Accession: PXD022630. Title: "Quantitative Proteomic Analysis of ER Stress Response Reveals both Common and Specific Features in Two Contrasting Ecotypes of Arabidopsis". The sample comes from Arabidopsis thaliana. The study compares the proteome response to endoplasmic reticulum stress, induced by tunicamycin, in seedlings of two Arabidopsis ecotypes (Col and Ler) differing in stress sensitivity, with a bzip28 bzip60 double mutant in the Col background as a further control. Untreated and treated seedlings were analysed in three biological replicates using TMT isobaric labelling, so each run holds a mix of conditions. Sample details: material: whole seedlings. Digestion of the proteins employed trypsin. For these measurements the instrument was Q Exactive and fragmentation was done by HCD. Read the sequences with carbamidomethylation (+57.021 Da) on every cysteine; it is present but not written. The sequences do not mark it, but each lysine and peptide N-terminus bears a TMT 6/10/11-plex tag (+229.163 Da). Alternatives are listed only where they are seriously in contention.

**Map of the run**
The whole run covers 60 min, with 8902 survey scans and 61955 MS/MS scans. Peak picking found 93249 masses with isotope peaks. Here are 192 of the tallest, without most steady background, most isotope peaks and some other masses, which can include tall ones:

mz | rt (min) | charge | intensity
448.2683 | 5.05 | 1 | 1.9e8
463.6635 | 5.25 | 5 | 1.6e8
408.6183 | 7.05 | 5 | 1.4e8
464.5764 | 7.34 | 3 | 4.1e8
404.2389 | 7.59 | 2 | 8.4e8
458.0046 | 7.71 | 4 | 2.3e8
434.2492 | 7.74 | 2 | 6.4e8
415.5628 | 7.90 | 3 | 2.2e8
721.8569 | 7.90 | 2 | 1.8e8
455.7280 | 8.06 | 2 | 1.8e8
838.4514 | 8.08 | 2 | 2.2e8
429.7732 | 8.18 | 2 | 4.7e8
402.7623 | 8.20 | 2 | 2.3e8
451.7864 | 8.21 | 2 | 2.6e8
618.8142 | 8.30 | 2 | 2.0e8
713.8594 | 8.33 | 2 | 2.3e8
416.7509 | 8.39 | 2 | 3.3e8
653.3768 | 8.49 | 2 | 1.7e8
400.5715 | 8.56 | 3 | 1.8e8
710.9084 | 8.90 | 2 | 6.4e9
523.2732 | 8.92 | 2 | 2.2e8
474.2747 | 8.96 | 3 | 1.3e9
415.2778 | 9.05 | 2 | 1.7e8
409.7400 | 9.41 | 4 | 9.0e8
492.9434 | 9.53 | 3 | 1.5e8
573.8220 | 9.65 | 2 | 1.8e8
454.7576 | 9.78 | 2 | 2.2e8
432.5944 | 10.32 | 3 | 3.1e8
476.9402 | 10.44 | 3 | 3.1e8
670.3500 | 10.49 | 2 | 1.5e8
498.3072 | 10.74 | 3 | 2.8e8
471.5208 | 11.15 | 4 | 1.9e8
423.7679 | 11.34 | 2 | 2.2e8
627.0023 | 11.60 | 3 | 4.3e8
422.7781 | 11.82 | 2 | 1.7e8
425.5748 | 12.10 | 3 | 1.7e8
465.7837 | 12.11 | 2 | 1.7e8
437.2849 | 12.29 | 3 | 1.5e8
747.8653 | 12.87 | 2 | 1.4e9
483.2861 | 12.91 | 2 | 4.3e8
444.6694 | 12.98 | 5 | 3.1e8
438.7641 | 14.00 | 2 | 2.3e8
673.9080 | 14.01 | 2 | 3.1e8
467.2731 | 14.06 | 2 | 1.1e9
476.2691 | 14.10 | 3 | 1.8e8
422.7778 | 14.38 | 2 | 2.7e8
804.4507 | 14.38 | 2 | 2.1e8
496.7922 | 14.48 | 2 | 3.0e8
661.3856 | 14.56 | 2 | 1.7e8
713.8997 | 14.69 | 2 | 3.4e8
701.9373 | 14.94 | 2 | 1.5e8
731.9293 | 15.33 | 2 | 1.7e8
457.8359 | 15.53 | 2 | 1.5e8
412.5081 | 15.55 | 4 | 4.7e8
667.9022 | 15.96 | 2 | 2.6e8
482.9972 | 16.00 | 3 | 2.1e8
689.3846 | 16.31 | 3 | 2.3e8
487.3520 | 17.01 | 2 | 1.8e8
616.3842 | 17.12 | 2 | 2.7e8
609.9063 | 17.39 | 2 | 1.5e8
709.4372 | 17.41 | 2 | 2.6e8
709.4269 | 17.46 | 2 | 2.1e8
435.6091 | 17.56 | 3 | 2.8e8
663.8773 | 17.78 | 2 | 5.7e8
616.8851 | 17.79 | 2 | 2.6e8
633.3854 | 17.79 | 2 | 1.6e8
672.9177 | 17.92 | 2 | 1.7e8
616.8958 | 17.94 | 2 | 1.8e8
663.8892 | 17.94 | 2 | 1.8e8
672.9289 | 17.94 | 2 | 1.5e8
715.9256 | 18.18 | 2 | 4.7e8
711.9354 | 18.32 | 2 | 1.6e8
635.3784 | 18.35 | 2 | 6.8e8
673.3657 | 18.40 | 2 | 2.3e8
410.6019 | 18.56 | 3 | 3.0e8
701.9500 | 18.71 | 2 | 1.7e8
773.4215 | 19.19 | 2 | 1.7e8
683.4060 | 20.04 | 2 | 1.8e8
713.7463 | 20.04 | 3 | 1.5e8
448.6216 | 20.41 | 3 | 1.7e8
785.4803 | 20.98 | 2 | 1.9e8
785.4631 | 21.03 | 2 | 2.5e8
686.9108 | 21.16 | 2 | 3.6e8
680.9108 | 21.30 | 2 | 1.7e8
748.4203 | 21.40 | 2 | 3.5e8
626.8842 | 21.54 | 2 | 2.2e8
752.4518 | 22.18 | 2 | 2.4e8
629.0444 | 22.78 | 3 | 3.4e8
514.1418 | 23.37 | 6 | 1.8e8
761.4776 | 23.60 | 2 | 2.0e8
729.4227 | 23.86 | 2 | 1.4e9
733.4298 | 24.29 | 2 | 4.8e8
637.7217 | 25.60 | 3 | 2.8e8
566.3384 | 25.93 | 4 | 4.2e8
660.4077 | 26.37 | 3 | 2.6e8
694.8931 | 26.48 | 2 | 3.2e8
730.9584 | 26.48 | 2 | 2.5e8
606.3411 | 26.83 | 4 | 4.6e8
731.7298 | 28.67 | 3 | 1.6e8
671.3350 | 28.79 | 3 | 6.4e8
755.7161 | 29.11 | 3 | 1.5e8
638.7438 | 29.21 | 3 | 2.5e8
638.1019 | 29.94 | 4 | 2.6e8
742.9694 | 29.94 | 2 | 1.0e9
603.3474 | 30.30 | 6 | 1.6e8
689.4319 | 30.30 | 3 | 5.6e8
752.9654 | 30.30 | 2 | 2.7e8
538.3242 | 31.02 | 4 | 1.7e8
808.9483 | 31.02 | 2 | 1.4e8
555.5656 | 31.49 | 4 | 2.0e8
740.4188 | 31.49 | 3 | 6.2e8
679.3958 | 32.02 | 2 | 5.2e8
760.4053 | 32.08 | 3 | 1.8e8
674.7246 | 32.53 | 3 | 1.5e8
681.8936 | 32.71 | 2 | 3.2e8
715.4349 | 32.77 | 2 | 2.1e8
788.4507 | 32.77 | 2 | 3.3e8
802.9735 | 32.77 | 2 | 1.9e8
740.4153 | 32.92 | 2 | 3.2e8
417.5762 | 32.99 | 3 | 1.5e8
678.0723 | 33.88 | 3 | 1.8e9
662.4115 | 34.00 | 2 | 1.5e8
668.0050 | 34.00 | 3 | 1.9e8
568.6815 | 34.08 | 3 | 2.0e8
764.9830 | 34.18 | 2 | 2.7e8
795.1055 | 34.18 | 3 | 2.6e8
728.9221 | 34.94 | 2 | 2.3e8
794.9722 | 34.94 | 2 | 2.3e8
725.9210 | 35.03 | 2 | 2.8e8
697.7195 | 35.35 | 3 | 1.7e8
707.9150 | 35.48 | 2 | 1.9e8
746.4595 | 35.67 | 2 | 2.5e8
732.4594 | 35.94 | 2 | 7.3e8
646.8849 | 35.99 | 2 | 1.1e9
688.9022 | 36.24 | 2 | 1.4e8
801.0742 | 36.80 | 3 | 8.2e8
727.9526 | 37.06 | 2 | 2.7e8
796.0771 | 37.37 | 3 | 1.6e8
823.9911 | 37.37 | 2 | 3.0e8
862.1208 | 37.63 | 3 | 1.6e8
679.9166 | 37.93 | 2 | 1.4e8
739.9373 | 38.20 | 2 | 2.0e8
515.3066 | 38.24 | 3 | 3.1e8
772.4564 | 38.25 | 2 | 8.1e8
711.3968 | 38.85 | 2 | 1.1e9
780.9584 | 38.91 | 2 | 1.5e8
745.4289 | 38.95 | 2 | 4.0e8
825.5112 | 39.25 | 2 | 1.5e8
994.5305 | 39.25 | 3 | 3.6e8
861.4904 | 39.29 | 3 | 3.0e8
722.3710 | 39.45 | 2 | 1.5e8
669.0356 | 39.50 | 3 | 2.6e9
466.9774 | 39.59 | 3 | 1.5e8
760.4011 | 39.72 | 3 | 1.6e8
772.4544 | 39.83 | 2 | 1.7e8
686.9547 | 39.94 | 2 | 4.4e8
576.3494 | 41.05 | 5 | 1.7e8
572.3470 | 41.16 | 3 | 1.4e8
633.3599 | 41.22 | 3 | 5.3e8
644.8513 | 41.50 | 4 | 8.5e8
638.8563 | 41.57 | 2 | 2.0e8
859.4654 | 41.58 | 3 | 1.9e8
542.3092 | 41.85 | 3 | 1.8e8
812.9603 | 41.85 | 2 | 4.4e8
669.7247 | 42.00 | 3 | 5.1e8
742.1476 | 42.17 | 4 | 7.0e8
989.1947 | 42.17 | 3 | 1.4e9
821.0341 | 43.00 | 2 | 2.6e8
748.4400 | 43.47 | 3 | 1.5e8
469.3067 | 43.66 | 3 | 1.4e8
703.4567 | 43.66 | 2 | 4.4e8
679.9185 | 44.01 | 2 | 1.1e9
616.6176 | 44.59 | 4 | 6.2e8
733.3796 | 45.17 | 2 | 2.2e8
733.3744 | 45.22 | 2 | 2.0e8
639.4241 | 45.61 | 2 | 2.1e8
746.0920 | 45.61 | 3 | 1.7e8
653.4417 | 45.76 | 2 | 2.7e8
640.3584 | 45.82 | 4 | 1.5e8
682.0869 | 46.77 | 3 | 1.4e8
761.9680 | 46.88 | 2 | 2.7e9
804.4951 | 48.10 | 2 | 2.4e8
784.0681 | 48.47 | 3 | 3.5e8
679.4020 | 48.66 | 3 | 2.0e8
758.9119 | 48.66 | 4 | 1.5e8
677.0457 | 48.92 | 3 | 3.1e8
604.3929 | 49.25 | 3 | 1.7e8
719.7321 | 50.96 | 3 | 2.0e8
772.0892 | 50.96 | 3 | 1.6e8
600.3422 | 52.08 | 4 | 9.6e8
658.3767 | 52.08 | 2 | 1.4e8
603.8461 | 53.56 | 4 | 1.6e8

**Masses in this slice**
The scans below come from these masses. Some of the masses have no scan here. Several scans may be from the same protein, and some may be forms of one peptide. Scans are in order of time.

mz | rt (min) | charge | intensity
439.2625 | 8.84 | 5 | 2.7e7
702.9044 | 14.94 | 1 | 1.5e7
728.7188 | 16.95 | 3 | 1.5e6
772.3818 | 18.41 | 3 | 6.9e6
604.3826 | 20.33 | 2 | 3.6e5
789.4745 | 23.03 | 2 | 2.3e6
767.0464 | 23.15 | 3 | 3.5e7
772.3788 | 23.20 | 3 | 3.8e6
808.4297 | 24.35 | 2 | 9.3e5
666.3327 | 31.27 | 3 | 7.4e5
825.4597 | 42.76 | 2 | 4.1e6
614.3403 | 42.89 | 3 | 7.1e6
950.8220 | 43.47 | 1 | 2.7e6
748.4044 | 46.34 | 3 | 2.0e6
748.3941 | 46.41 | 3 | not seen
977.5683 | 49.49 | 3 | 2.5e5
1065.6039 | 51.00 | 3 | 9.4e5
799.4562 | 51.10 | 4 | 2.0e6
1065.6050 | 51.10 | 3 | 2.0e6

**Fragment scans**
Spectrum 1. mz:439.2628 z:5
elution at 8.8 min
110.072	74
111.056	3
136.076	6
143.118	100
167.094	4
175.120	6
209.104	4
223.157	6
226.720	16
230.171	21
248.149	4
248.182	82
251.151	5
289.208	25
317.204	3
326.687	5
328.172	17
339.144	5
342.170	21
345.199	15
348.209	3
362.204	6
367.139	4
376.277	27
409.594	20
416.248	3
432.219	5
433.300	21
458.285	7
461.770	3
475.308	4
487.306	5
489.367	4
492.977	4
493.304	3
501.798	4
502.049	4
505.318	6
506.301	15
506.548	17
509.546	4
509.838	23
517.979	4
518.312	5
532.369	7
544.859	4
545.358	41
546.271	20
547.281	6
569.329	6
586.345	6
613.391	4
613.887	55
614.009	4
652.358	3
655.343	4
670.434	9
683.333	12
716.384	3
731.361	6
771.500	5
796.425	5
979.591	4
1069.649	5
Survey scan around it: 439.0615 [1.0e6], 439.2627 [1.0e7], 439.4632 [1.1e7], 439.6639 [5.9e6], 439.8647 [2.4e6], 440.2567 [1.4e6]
Explained peaks: -
Best hit: not identified

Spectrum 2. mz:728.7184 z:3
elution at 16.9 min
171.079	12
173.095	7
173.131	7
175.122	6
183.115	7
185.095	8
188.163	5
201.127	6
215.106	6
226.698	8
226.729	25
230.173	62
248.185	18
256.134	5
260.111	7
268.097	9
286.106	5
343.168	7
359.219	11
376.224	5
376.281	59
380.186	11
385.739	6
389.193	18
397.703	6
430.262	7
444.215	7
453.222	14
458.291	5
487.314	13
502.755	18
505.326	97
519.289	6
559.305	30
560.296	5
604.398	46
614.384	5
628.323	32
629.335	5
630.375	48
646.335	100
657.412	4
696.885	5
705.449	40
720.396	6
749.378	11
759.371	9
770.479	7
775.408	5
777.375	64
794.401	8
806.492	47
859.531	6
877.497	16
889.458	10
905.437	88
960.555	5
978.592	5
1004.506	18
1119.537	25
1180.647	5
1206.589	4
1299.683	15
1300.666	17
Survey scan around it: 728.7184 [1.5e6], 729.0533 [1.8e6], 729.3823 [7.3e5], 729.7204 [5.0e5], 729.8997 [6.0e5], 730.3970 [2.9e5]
Explained peaks: {"y1 +K": 376.281, "y2 +E": 505.326, "y3 +V": 604.398, "y4 +T": 705.449, "y5 +T": 806.492, "y7 +TA": 978.592, "y9 +DS": 1180.647, "b1 +E": 359.219, "b2 +A": 430.262, "b3 +E": 559.305, "b4 +S": 646.335, "b5 +M": 777.375, "b6 +Q": 905.437, "b7 +V": 1004.506, "b8 +D": 1119.537, "y2-H2O": 487.314, "y6-H2O": 859.531, "b4-H2O": 628.323, "b5-H2O": 759.371, "a5": 749.378, "internal TA": 173.095, "internal TV-CO": 173.131, "internal TV-H2O": 183.115, "internal TV": 201.127, "internal VD": 215.106, "internal MQ": 260.111, "internal QVD": 343.168, "tag ion": 230.173, "b4-H2O 13C": 629.335}
Best hit: EAESMQVDSTATTVEK
How sure: near certain
Source protein: 26S proteasome non-ATPase regulatory subunit 1 homolog B (RPN2B, Q9MAT0)

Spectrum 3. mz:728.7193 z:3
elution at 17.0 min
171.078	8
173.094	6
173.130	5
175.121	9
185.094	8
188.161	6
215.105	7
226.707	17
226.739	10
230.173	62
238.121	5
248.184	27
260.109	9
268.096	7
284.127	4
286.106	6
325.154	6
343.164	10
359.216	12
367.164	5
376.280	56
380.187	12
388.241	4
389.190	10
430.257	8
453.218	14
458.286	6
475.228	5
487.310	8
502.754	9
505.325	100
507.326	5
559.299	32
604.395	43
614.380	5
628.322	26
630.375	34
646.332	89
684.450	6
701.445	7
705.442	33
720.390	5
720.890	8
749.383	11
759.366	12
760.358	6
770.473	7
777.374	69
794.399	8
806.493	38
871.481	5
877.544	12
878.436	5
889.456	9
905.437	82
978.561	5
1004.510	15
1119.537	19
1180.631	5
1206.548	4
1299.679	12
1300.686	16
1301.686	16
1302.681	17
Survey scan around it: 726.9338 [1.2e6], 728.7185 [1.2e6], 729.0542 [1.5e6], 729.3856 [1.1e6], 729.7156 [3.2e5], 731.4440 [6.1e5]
The same precursor as scan 2 and at about the same time. The peaks in common include scan 2's b7, b8, y1, y2, y3, y4, y5 and y9.
Explained peaks: {"y1 +K": 376.280, "y2 +E": 505.325, "y3 +V": 604.395, "y4 +T": 705.442, "y5 +T": 806.493, "y9": 1180.631, "b1 +E": 359.216, "b2 +A": 430.257, "b3 +E": 559.299, "b4 +S": 646.332, "b5 +M": 777.374, "b6 +Q": 905.437, "b7 +V": 1004.510, "b8 +D": 1119.537, "y2-H2O": 487.310, "b4-H2O": 628.322, "b5-H2O": 759.366, "a5": 749.383, "internal TA": 173.094, "internal VD": 215.105, "internal MQ": 260.109, "internal QVD": 343.164, "tag ion": 230.173, "b5-H2O 13C": 760.358}
Best hit: EAESMQVDSTATTVEK
How sure: near certain
Source protein: 26S proteasome non-ATPase regulatory subunit 1 homolog B (RPN2B, Q9MAT0)

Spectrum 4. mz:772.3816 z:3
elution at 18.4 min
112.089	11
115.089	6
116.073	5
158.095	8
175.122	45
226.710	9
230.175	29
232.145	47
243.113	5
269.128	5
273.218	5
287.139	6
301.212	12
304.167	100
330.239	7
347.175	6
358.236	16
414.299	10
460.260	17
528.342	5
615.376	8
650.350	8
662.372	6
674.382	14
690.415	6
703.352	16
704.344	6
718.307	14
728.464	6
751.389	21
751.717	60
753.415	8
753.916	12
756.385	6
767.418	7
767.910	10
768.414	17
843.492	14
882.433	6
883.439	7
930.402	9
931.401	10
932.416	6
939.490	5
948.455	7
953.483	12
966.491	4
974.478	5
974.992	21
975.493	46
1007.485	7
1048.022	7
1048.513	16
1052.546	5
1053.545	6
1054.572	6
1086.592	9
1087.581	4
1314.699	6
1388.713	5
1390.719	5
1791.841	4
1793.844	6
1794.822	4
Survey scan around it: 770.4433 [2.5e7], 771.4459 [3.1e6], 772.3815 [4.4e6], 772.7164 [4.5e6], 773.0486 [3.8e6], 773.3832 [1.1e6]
Explained peaks: {"y1 +R": 175.122, "y2 +E": 304.167, "y15": 1794.822, "b1 +Q": 358.236, "b3 +YE": 650.350, "b4 +T": 751.389, "b5 +M": 882.433, "b6 +A": 953.483, "b7 +V": 1052.546, "b11²⁺": 767.418, "y1-NH3": 158.095, "y2-NH3": 287.139, "y6-CH4SO": 718.307, "y8-CH4SO": 930.402, "a1": 330.239, "R-NH3 immonium": 112.089, "tag ion": 230.175, "b11²⁺ 13C": 767.910, "b11²⁺ 13C2": 768.414, "b5 13C": 883.439, "y8-CH4SO 13C": 931.401, "y8-CH4SO 13C2": 932.416}
Best hit: QYETMAVLRPDM[Oxidation]SEDER
How sure: near certain
Source protein: Small ribosomal subunit protein bS6c (RPS6, Q8VY91)

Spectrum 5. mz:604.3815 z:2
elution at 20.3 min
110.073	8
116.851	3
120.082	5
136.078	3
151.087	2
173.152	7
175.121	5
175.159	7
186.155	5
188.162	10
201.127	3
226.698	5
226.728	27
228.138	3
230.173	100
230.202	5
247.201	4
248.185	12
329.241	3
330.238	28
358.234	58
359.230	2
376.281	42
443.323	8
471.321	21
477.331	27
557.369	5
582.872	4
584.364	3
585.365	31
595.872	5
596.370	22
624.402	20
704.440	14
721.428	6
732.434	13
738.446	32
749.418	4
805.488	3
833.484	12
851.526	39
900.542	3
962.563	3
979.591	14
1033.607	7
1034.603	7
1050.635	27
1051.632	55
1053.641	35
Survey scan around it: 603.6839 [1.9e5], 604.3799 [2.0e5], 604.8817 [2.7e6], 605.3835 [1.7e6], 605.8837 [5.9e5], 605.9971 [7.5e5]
Explained peaks: -
Best hit: unidentified

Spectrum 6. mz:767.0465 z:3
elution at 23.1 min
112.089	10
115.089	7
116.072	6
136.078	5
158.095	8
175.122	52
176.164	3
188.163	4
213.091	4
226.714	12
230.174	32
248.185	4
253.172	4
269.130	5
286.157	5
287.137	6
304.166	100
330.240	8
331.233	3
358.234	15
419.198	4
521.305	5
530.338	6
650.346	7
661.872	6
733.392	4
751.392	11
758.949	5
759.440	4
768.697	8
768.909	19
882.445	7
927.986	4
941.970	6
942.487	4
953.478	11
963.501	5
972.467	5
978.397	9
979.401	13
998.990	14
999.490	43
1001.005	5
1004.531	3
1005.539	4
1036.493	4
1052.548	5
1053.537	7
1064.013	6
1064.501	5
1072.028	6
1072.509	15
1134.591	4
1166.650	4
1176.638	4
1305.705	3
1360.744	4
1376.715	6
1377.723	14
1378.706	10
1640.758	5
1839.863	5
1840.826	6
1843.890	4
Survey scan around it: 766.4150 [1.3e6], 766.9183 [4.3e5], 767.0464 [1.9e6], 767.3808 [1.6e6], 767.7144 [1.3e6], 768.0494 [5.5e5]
Relative to scan 4, the neutral mass is about 16.01 Da lighter. Shared peaks include that scan's b1, b3, b4, b5, b6, b7, y1 and y2.
Explained peaks: {"y1 +R": 175.122, "y2 +E": 304.166, "y3 +D": 419.198, "y8": 978.397, "b1 +Q": 358.234, "b2 +Y": 521.305, "b3 +E": 650.346, "b4 +T": 751.392, "b5 +M": 882.445, "b6 +A": 953.478, "b7 +V": 1052.548, "y1-NH3": 158.095, "y2-H2O": 286.157, "y2-NH3": 287.137, "b4-H2O": 733.392, "a1": 330.240, "internal PD": 213.091, "R-NH3 immonium": 112.089, "Y immonium": 136.078, "tag ion": 230.174}
Best hit: QYETMAVLRPDMSEDER
How sure: near certain
Source protein: Small ribosomal subunit protein bS6c (RPS6, Q8VY91)

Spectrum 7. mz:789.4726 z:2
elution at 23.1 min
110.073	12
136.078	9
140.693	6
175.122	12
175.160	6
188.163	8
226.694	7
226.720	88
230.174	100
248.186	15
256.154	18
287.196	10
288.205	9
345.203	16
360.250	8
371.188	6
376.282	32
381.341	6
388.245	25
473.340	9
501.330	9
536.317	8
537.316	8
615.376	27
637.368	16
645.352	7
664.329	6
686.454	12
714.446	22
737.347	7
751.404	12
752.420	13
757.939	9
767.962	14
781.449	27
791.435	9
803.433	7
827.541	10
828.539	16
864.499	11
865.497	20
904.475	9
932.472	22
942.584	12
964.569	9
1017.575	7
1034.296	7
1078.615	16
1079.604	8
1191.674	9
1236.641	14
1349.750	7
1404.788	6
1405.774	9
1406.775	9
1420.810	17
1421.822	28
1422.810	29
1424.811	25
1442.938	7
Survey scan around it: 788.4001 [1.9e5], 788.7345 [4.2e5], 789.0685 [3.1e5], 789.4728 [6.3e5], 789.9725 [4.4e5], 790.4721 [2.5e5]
Explained peaks: {"y1 +K": 376.282, "y2 +C": 536.317, "y3 +T": 637.368, "y4 +N": 751.404, "y5 +L": 864.499, "b1 +G": 287.196, "b2 +T": 388.245, "b3 +I": 501.330, "b4 +N": 615.376, "b5 +V": 714.446, "b6 +L": 827.541, "a2": 360.250, "a3": 473.340, "a5": 686.454, "tag ion": 230.174}
Best hit: GTINVLNTCK
How sure: near certain
Source protein: NAD-dependent epimerase/dehydratase domain-containing protein (At1g09490, A0A178WBP0)

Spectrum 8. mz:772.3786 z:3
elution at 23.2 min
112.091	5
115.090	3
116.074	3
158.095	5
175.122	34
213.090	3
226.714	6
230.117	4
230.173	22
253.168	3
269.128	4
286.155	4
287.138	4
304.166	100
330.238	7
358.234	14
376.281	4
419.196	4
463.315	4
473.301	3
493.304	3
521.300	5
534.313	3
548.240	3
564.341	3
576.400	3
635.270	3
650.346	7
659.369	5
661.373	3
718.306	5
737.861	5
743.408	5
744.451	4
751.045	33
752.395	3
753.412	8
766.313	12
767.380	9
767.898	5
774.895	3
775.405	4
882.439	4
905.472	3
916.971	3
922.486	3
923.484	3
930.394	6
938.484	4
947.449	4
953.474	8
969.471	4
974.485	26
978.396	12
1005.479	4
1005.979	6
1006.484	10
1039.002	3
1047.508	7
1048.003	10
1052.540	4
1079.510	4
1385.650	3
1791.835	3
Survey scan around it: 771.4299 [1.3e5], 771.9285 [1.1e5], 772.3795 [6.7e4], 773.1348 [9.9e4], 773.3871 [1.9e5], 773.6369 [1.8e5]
The same precursor as scan 4, but 5 min later. A modification may sit on another residue here, which would move the fragments between the two sites. The peaks in common include scan 4's b1, b3, y1 and y2.
Explained peaks: {"y1 +R": 175.122, "y2 +E": 304.166, "y3 +D": 419.196, "y4 +E": 548.240, "y5 +S": 635.270, "y6 +M": 766.313, "y8 +PD": 978.396, "b1 +Q": 358.234, "b2 +Y": 521.300, "b3 +E": 650.346, "b6 +TM[Oxidation]A": 969.471, "b11²⁺": 775.405, "b15²⁺": 1006.484, "y1-NH3": 158.095, "y2-H2O": 286.155, "y2-NH3": 287.138, "b6-CH4SO": 905.472, "a1": 330.238, "a2": 493.304, "p-CH4SO³⁺": 751.045, "internal PD": 213.090, "R-NH3 immonium": 112.091, "tag ion": 230.173}
Best hit: QYETM[Oxidation]AVLRPDMSEDER
How sure: very likely
Runners-up: QYETMAVLRPDM[Oxidation]SEDER (long shot)
The peaks do not settle the modification site.
Source protein: Small ribosomal subunit protein bS6c (RPS6, Q8VY91)

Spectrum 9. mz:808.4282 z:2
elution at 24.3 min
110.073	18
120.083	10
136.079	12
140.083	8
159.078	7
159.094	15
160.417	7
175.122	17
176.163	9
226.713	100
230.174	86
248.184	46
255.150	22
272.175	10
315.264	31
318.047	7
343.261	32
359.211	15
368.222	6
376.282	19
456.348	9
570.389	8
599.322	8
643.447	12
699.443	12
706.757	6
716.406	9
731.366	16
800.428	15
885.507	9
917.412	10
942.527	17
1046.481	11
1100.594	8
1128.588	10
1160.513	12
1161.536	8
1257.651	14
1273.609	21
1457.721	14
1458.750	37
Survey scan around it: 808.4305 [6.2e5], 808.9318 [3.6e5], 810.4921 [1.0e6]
Explained peaks: {"y1 +R": 175.122, "y2 +P": 272.175, "y3 +S": 359.211, "y6 +GWE": 731.366, "y8 +GE": 917.412, "y9 +E": 1046.481, "y10 +N": 1160.513, "y11 +L": 1273.609, "b1 +I": 343.261, "b2 +L": 456.348, "b3 +N": 570.389, "b4 +E": 699.443, "b6 +GE": 885.507, "b7 +G": 942.527, "b8 +W": 1128.588, "b9 +E": 1257.651, "y2-NH3": 255.150, "a1": 315.264, "W immonium": 159.094, "tag ion": 230.174}
Best hit: ILNEGEGWESPR
How sure: near certain
Source protein: Peptidyl-prolyl cis-trans isomerase PASTICCINO1 (PAS1, Q7DMA9)

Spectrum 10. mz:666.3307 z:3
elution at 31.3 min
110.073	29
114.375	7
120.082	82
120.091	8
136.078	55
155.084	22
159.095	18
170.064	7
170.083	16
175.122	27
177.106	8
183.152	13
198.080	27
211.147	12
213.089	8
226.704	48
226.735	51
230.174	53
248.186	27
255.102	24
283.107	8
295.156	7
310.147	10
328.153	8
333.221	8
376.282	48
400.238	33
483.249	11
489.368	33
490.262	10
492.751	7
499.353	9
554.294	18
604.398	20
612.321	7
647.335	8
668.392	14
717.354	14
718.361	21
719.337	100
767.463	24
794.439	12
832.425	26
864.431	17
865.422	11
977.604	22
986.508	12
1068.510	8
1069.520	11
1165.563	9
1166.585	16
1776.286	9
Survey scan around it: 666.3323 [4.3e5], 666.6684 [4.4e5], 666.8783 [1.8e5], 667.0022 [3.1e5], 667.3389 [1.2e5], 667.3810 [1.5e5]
Explained peaks: {"y1 +R": 175.122, "y4 +GNH": 483.249, "y5 +A": 554.294, "y6 +Y": 717.354, "y7 +F": 864.431, "y9 +GF": 1068.510, "y10 +P": 1165.563, "b2 +ME": 490.262, "b4 +ND": 719.337, "b5 +L": 832.425, "b7 +PG": 986.508, "y2-NH3": 295.156, "a1": 333.221, "H immonium": 110.073, "F immonium": 120.082, "Y immonium": 136.078, "tag ion": 230.174, "y7 13C": 865.422}
Best hit: MENDLPGFFYAGNHR
How sure: near certain
Source protein: Protoporphyrinogen oxidase 2, chloroplastic/mitochondrial (PPOX2, Q8S9J1)

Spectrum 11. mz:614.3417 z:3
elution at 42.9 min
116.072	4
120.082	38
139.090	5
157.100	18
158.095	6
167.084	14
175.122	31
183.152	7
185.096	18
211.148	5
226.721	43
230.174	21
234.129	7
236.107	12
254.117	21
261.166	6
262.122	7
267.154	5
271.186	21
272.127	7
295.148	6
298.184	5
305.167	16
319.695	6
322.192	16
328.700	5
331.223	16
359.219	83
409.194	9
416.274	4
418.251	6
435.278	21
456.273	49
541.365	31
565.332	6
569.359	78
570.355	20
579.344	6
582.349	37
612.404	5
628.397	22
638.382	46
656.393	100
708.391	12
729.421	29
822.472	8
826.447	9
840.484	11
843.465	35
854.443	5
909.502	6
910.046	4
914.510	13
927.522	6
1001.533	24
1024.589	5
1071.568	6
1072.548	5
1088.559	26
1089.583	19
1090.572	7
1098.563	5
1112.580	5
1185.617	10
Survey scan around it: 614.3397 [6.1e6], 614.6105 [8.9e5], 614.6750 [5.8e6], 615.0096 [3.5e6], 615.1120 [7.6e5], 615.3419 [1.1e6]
Explained peaks: {"y1 +R": 175.122, "y2 +F": 322.192, "y3 +L": 435.278, "y4 +F": 582.349, "y5 +F": 729.421, "y6 +N": 843.465, "y7 +A": 914.510, "y8 +S": 1001.533, "y10 +PS": 1185.617, "b1 +E": 359.219, "b2 +P": 456.273, "b3 +I": 569.359, "b4 +S": 656.393, "b6 +PS": 840.484, "b7 +S": 927.522, "y1-NH3": 158.095, "y2-NH3": 305.167, "y3-NH3": 418.251, "b4-H2O": 638.382, "b6-H2O": 822.472, "b7-H2O": 909.502, "a1": 331.223, "a3": 541.365, "a4": 628.397, "internal SP-CO": 157.100, "internal SP-H2O": 167.084, "internal PI-CO": 183.152, "internal SP": 185.096, "internal PI": 211.148, "internal NF-CO": 234.129, "internal SPS-H2O": 254.117, "internal FL": 261.166, "internal NF": 262.122, "internal FF-CO": 267.154, "internal SPS": 272.127, "internal FF": 295.148, "internal PIS": 298.184, "internal NFF": 409.194, "F immonium": 120.082, "tag ion": 230.174, "b3 13C": 570.355}
Best hit: EPISPSSANFFLFR
How sure: near certain
Source protein: NADH-ubiquinone oxidoreductase chain 1 (ND1, P92558)

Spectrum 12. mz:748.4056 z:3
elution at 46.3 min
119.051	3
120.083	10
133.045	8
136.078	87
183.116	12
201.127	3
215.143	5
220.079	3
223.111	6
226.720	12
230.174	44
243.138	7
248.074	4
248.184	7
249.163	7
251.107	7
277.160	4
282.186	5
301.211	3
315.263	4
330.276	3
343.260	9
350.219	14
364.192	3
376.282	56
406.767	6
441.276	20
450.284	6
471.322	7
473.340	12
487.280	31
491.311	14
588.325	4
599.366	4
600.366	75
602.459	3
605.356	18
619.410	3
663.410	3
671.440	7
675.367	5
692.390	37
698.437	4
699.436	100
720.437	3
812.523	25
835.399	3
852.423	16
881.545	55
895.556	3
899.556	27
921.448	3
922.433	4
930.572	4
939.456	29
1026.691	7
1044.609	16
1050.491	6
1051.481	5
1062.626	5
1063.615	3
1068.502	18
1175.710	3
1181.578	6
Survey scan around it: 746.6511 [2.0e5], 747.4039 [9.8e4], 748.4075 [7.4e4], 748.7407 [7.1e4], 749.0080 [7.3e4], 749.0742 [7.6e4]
Explained peaks: {"y1 +K": 376.282, "y2 +D": 491.311, "y3 +N": 605.356, "y4 +S": 692.390, "y5 +C": 852.423, "y6 +S": 939.456, "y7 +E": 1068.502, "y8 +L": 1181.578, "b1 +A": 301.211, "b3 +AD": 487.280, "b4 +L": 600.366, "b5 +V": 699.436, "b6 +I": 812.523, "b7 +S": 899.556, "b8 +Y": 1062.626, "b9 +L": 1175.710, "y3-NH3": 588.325, "y4-NH3": 675.367, "y5-NH3": 835.399, "y6-H2O": 921.448, "y6-NH3": 922.433, "y7-H2O": 1050.491, "y7-NH3": 1051.481, "b7-H2O": 881.545, "b8-H2O": 1044.609, "a5": 671.440, "internal IS-H2O": 183.116, "internal IS": 201.127, "internal LE-CO": 215.143, "internal SC-CO": 220.079, "internal SY-CO": 223.111, "internal LE": 243.138, "internal SC": 248.074, "internal YL-CO": 249.163, "internal SY": 251.107, "internal YL": 277.160, "internal ISY": 364.192, "internal DLVI": 441.276, "C(cam) immonium": 133.045, "Y immonium": 136.078, "tag ion": 230.174, "b8 13C": 1063.615}
Best hit: AADLVISYLESCSNDK
How sure: near certain
Source protein: Protoporphyrinogen oxidase 2, chloroplastic/mitochondrial (PPOX2, Q8S9J1)

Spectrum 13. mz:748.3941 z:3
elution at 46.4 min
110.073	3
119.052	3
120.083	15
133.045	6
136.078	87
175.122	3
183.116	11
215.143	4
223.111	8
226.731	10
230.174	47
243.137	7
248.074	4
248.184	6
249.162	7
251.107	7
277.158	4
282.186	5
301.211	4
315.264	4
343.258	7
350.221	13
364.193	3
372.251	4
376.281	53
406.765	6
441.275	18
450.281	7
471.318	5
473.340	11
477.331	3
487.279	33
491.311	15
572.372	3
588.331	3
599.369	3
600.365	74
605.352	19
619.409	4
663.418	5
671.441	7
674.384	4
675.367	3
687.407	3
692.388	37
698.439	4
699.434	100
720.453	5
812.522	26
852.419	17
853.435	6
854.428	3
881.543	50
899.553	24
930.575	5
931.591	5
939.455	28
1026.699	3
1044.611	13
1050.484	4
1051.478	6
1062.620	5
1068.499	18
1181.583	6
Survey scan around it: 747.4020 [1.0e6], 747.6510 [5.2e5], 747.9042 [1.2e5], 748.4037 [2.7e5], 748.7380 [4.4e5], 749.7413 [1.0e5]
Same precursor as scan 12 and at about the same time. Recurring here: that scan's y1, y2, y3, y4, y5, y6, y7 and y8.
Explained peaks: {"y1 +K": 376.281, "y2 +D": 491.311, "y3 +N": 605.352, "y4 +S": 692.388, "y5 +C": 852.419, "y6 +S": 939.455, "y7 +E": 1068.499, "y8 +L": 1181.583, "b1 +A": 301.211, "b2 +A": 372.251, "b3 +D": 487.279, "b4 +L": 600.365, "b5 +V": 699.434, "b6 +I": 812.522, "b7 +S": 899.553, "b8 +Y": 1062.620, "y3-NH3": 588.331, "y4-H2O": 674.384, "y4-NH3": 675.367, "y7-H2O": 1050.484, "y7-NH3": 1051.478, "b7-H2O": 881.543, "b8-H2O": 1044.611, "a4": 572.372, "a5": 671.441, "internal LE-CO": 215.143, "internal SY-CO": 223.111, "internal LE": 243.137, "internal SC": 248.074, "internal YL-CO": 249.162, "internal SY": 251.107, "internal YL": 277.158, "internal ISY": 364.193, "internal DLVI": 441.275, "C(cam) immonium": 133.045, "Y immonium": 136.078, "tag ion": 230.174, "y5 13C": 853.435, "y5 13C2": 854.428}
Best hit: AADLVISYLESCSNDK
How sure: very likely
Source protein: Protoporphyrinogen oxidase 2, chloroplastic/mitochondrial (PPOX2, Q8S9J1)

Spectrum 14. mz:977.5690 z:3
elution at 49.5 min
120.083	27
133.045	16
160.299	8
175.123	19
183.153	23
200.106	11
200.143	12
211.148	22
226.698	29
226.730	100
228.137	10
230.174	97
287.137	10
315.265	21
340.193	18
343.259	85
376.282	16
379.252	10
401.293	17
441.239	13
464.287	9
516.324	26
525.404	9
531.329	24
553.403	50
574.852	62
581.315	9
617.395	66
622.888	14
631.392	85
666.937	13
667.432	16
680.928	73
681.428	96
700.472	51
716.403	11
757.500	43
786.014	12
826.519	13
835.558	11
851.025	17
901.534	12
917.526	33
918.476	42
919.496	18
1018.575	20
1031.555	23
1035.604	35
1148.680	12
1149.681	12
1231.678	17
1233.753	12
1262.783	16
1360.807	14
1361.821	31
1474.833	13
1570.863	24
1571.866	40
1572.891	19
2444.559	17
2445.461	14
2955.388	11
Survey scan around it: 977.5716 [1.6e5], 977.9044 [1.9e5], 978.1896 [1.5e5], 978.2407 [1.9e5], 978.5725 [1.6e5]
Explained peaks: {"y1 +R": 175.123, "y3 +II": 401.293, "y4 +D": 516.324, "y8": 918.476, "y9 +L": 1031.555, "y11 +TV": 1231.678, "y14 +PLE": 1570.863, "b3 +FTK": 835.558, "b5²⁺ +PE": 531.329, "b6 +S": 1148.680, "b6²⁺": 574.852, "b7²⁺ +I": 631.392, "b8²⁺ +V": 680.928, "b7-NH3²⁺": 622.888, "internal PLE": 340.193, "internal PLET": 441.239, "F immonium": 120.083, "tag ion": 230.174, "b8²⁺ 13C": 681.428, "b6 13C": 1149.681, "y14 13C": 1571.866, "y14 13C2": 1572.891}
Best hit: FTKPESIVPLETVLTADDDIIR
How sure: near certain
Source protein: Small ribosomal subunit protein bS6c (RPS6, Q8VY91)

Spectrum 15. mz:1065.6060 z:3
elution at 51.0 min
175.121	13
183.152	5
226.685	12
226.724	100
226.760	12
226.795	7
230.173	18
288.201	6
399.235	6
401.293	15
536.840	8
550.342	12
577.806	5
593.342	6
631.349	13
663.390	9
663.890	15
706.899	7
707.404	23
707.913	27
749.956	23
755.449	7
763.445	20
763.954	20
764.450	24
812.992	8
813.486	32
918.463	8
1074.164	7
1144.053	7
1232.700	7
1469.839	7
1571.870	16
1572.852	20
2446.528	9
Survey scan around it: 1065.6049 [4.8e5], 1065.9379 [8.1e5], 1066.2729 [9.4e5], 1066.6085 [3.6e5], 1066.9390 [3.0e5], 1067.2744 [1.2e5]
Compared with scan 14, this peptide measures about 264.11 Da heavier. Recurring here: that scan's y1, y3 and y8. Shifted by that mass, divided by the ion's charge: that scan's b5²⁺ to 663.390 (b7²⁺ here), b6²⁺ to 706.899 (b8²⁺ here), b7²⁺ to 763.445 (b9²⁺ here), b8²⁺ to 812.992 (b10²⁺ here).
Explained peaks: {"y1 +R": 175.121, "y2 +I": 288.201, "y3 +I": 401.293, "y5 +DD": 631.349, "y8 +TAD": 918.463, "b5²⁺": 550.342, "b7²⁺ +PE": 663.390, "b8²⁺ +S": 706.899, "b9²⁺ +I": 763.445, "b10²⁺ +V": 812.992, "tag ion": 230.173, "b7²⁺ 13C": 663.890, "b9²⁺ 13C": 763.954, "b9²⁺ 13C2": 764.450}
Best hit: TYFTKPESIVPLETVLTADDDIIR
How sure: very likely
Source protein: Small ribosomal subunit protein bS6c (RPS6, Q8VY91)

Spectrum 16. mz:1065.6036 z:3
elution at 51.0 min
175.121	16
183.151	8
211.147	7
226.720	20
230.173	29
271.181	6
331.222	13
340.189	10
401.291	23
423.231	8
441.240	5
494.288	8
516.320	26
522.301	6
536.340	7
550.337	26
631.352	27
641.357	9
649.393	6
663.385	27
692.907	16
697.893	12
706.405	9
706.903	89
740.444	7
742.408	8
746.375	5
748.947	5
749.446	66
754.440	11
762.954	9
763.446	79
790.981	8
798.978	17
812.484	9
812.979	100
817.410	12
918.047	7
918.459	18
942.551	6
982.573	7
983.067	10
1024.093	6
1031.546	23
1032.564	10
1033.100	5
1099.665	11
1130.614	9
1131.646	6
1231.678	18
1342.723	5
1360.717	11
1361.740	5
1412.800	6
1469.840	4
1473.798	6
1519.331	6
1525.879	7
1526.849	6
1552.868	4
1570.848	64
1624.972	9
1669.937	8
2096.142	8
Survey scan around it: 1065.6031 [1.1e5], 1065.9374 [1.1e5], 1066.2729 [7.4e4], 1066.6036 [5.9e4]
Same precursor as scan 15 and at about the same time. Shared peaks include that scan's b7²⁺, b8²⁺, b9²⁺, b10²⁺, y1, y3, y5 and y8.
Explained peaks: {"y1 +R": 175.121, "y3 +II": 401.291, "y4 +D": 516.320, "y5 +D": 631.352, "y6 +D": 746.375, "y7 +A": 817.410, "y8 +T": 918.459, "y9 +L": 1031.546, "y10 +V": 1130.614, "y11 +T": 1231.678, "y12 +E": 1360.717, "y13 +L": 1473.798, "y14 +P": 1570.848, "y15 +V": 1669.937, "y19": 2096.142, "b1 +T": 331.222, "b2 +Y": 494.288, "b3 +F": 641.357, "b4 +T": 742.408, "b5 +K": 1099.665, "b5²⁺": 550.337, "b7²⁺ +PE": 663.385, "b8 +S": 1412.800, "b8²⁺": 706.903, "b9 +I": 1525.879, "b9²⁺": 763.446, "b10 +V": 1624.972, "b10²⁺": 812.979, "b12²⁺ +PL": 918.047, "b13²⁺ +E": 982.573, "b14²⁺ +T": 1033.100, "y2-NH3": 271.181, "b8-H2O²⁺": 697.893, "b9-H2O²⁺": 754.440, "b14-H2O²⁺": 1024.093, "internal PL-CO": 183.151, "internal PL": 211.147, "internal PLE": 340.189, "internal PLET": 441.240, "tag ion": 230.173, "b13²⁺ 13C": 983.067, "y9 13C": 1032.564, "y12 13C": 1361.740}
Best hit: TYFTKPESIVPLETVLTADDDIIR
How sure: near certain
Source protein: Small ribosomal subunit protein bS6c (RPS6, Q8VY91)

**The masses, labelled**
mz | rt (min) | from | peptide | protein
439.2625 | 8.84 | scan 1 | unknown | -
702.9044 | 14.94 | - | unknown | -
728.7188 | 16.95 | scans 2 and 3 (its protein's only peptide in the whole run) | EAESMQVDSTATTVEK | RPN2B (rests on one peptide)
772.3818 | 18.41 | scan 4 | QYETMAVLRPDM[Oxidation]SEDER | RPS6
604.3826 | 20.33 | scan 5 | unknown | -
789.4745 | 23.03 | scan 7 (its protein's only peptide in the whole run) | GTINVLNTCK | NAD-dependent epimerase/dehydratase domain-containing protein (A0A178WBP0) (rests on one peptide)
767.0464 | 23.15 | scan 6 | QYETMAVLRPDMSEDER | RPS6
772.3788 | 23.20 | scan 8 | QYETM[Oxidation]AVLRPDMSEDER (site uncertain) | RPS6
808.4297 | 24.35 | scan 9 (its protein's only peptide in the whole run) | ILNEGEGWESPR | PAS1 (rests on one peptide)
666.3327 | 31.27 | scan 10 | MENDLPGFFYAGNHR | PPOX2
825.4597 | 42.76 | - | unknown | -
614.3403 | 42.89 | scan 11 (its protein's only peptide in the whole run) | EPISPSSANFFLFR | ND1 (rests on one peptide)
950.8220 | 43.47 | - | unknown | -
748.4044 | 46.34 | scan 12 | AADLVISYLESCSNDK | PPOX2
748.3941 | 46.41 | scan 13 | AADLVISYLESCSNDK | PPOX2
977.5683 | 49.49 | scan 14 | FTKPESIVPLETVLTADDDIIR | RPS6
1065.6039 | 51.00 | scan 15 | TYFTKPESIVPLETVLTADDDIIR | RPS6
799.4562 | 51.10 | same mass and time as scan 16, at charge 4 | TYFTKPESIVPLETVLTADDDIIR | RPS6
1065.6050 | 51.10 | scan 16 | TYFTKPESIVPLETVLTADDDIIR | RPS6

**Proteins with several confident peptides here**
- Scans 4, 6, 8, 14, 15 and 16: 3 peptides of Small ribosomal subunit protein bS6c (RPS6, Q8VY91). These scans cover residues 102-118 and 172-195 of its 207 residues.
- Scans 10, 12 and 13: 2 peptides of Protoporphyrinogen oxidase 2, chloroplastic/mitochondrial (PPOX2, Q8S9J1). These scans cover residues 458-472 and 487-502 of its 508 residues.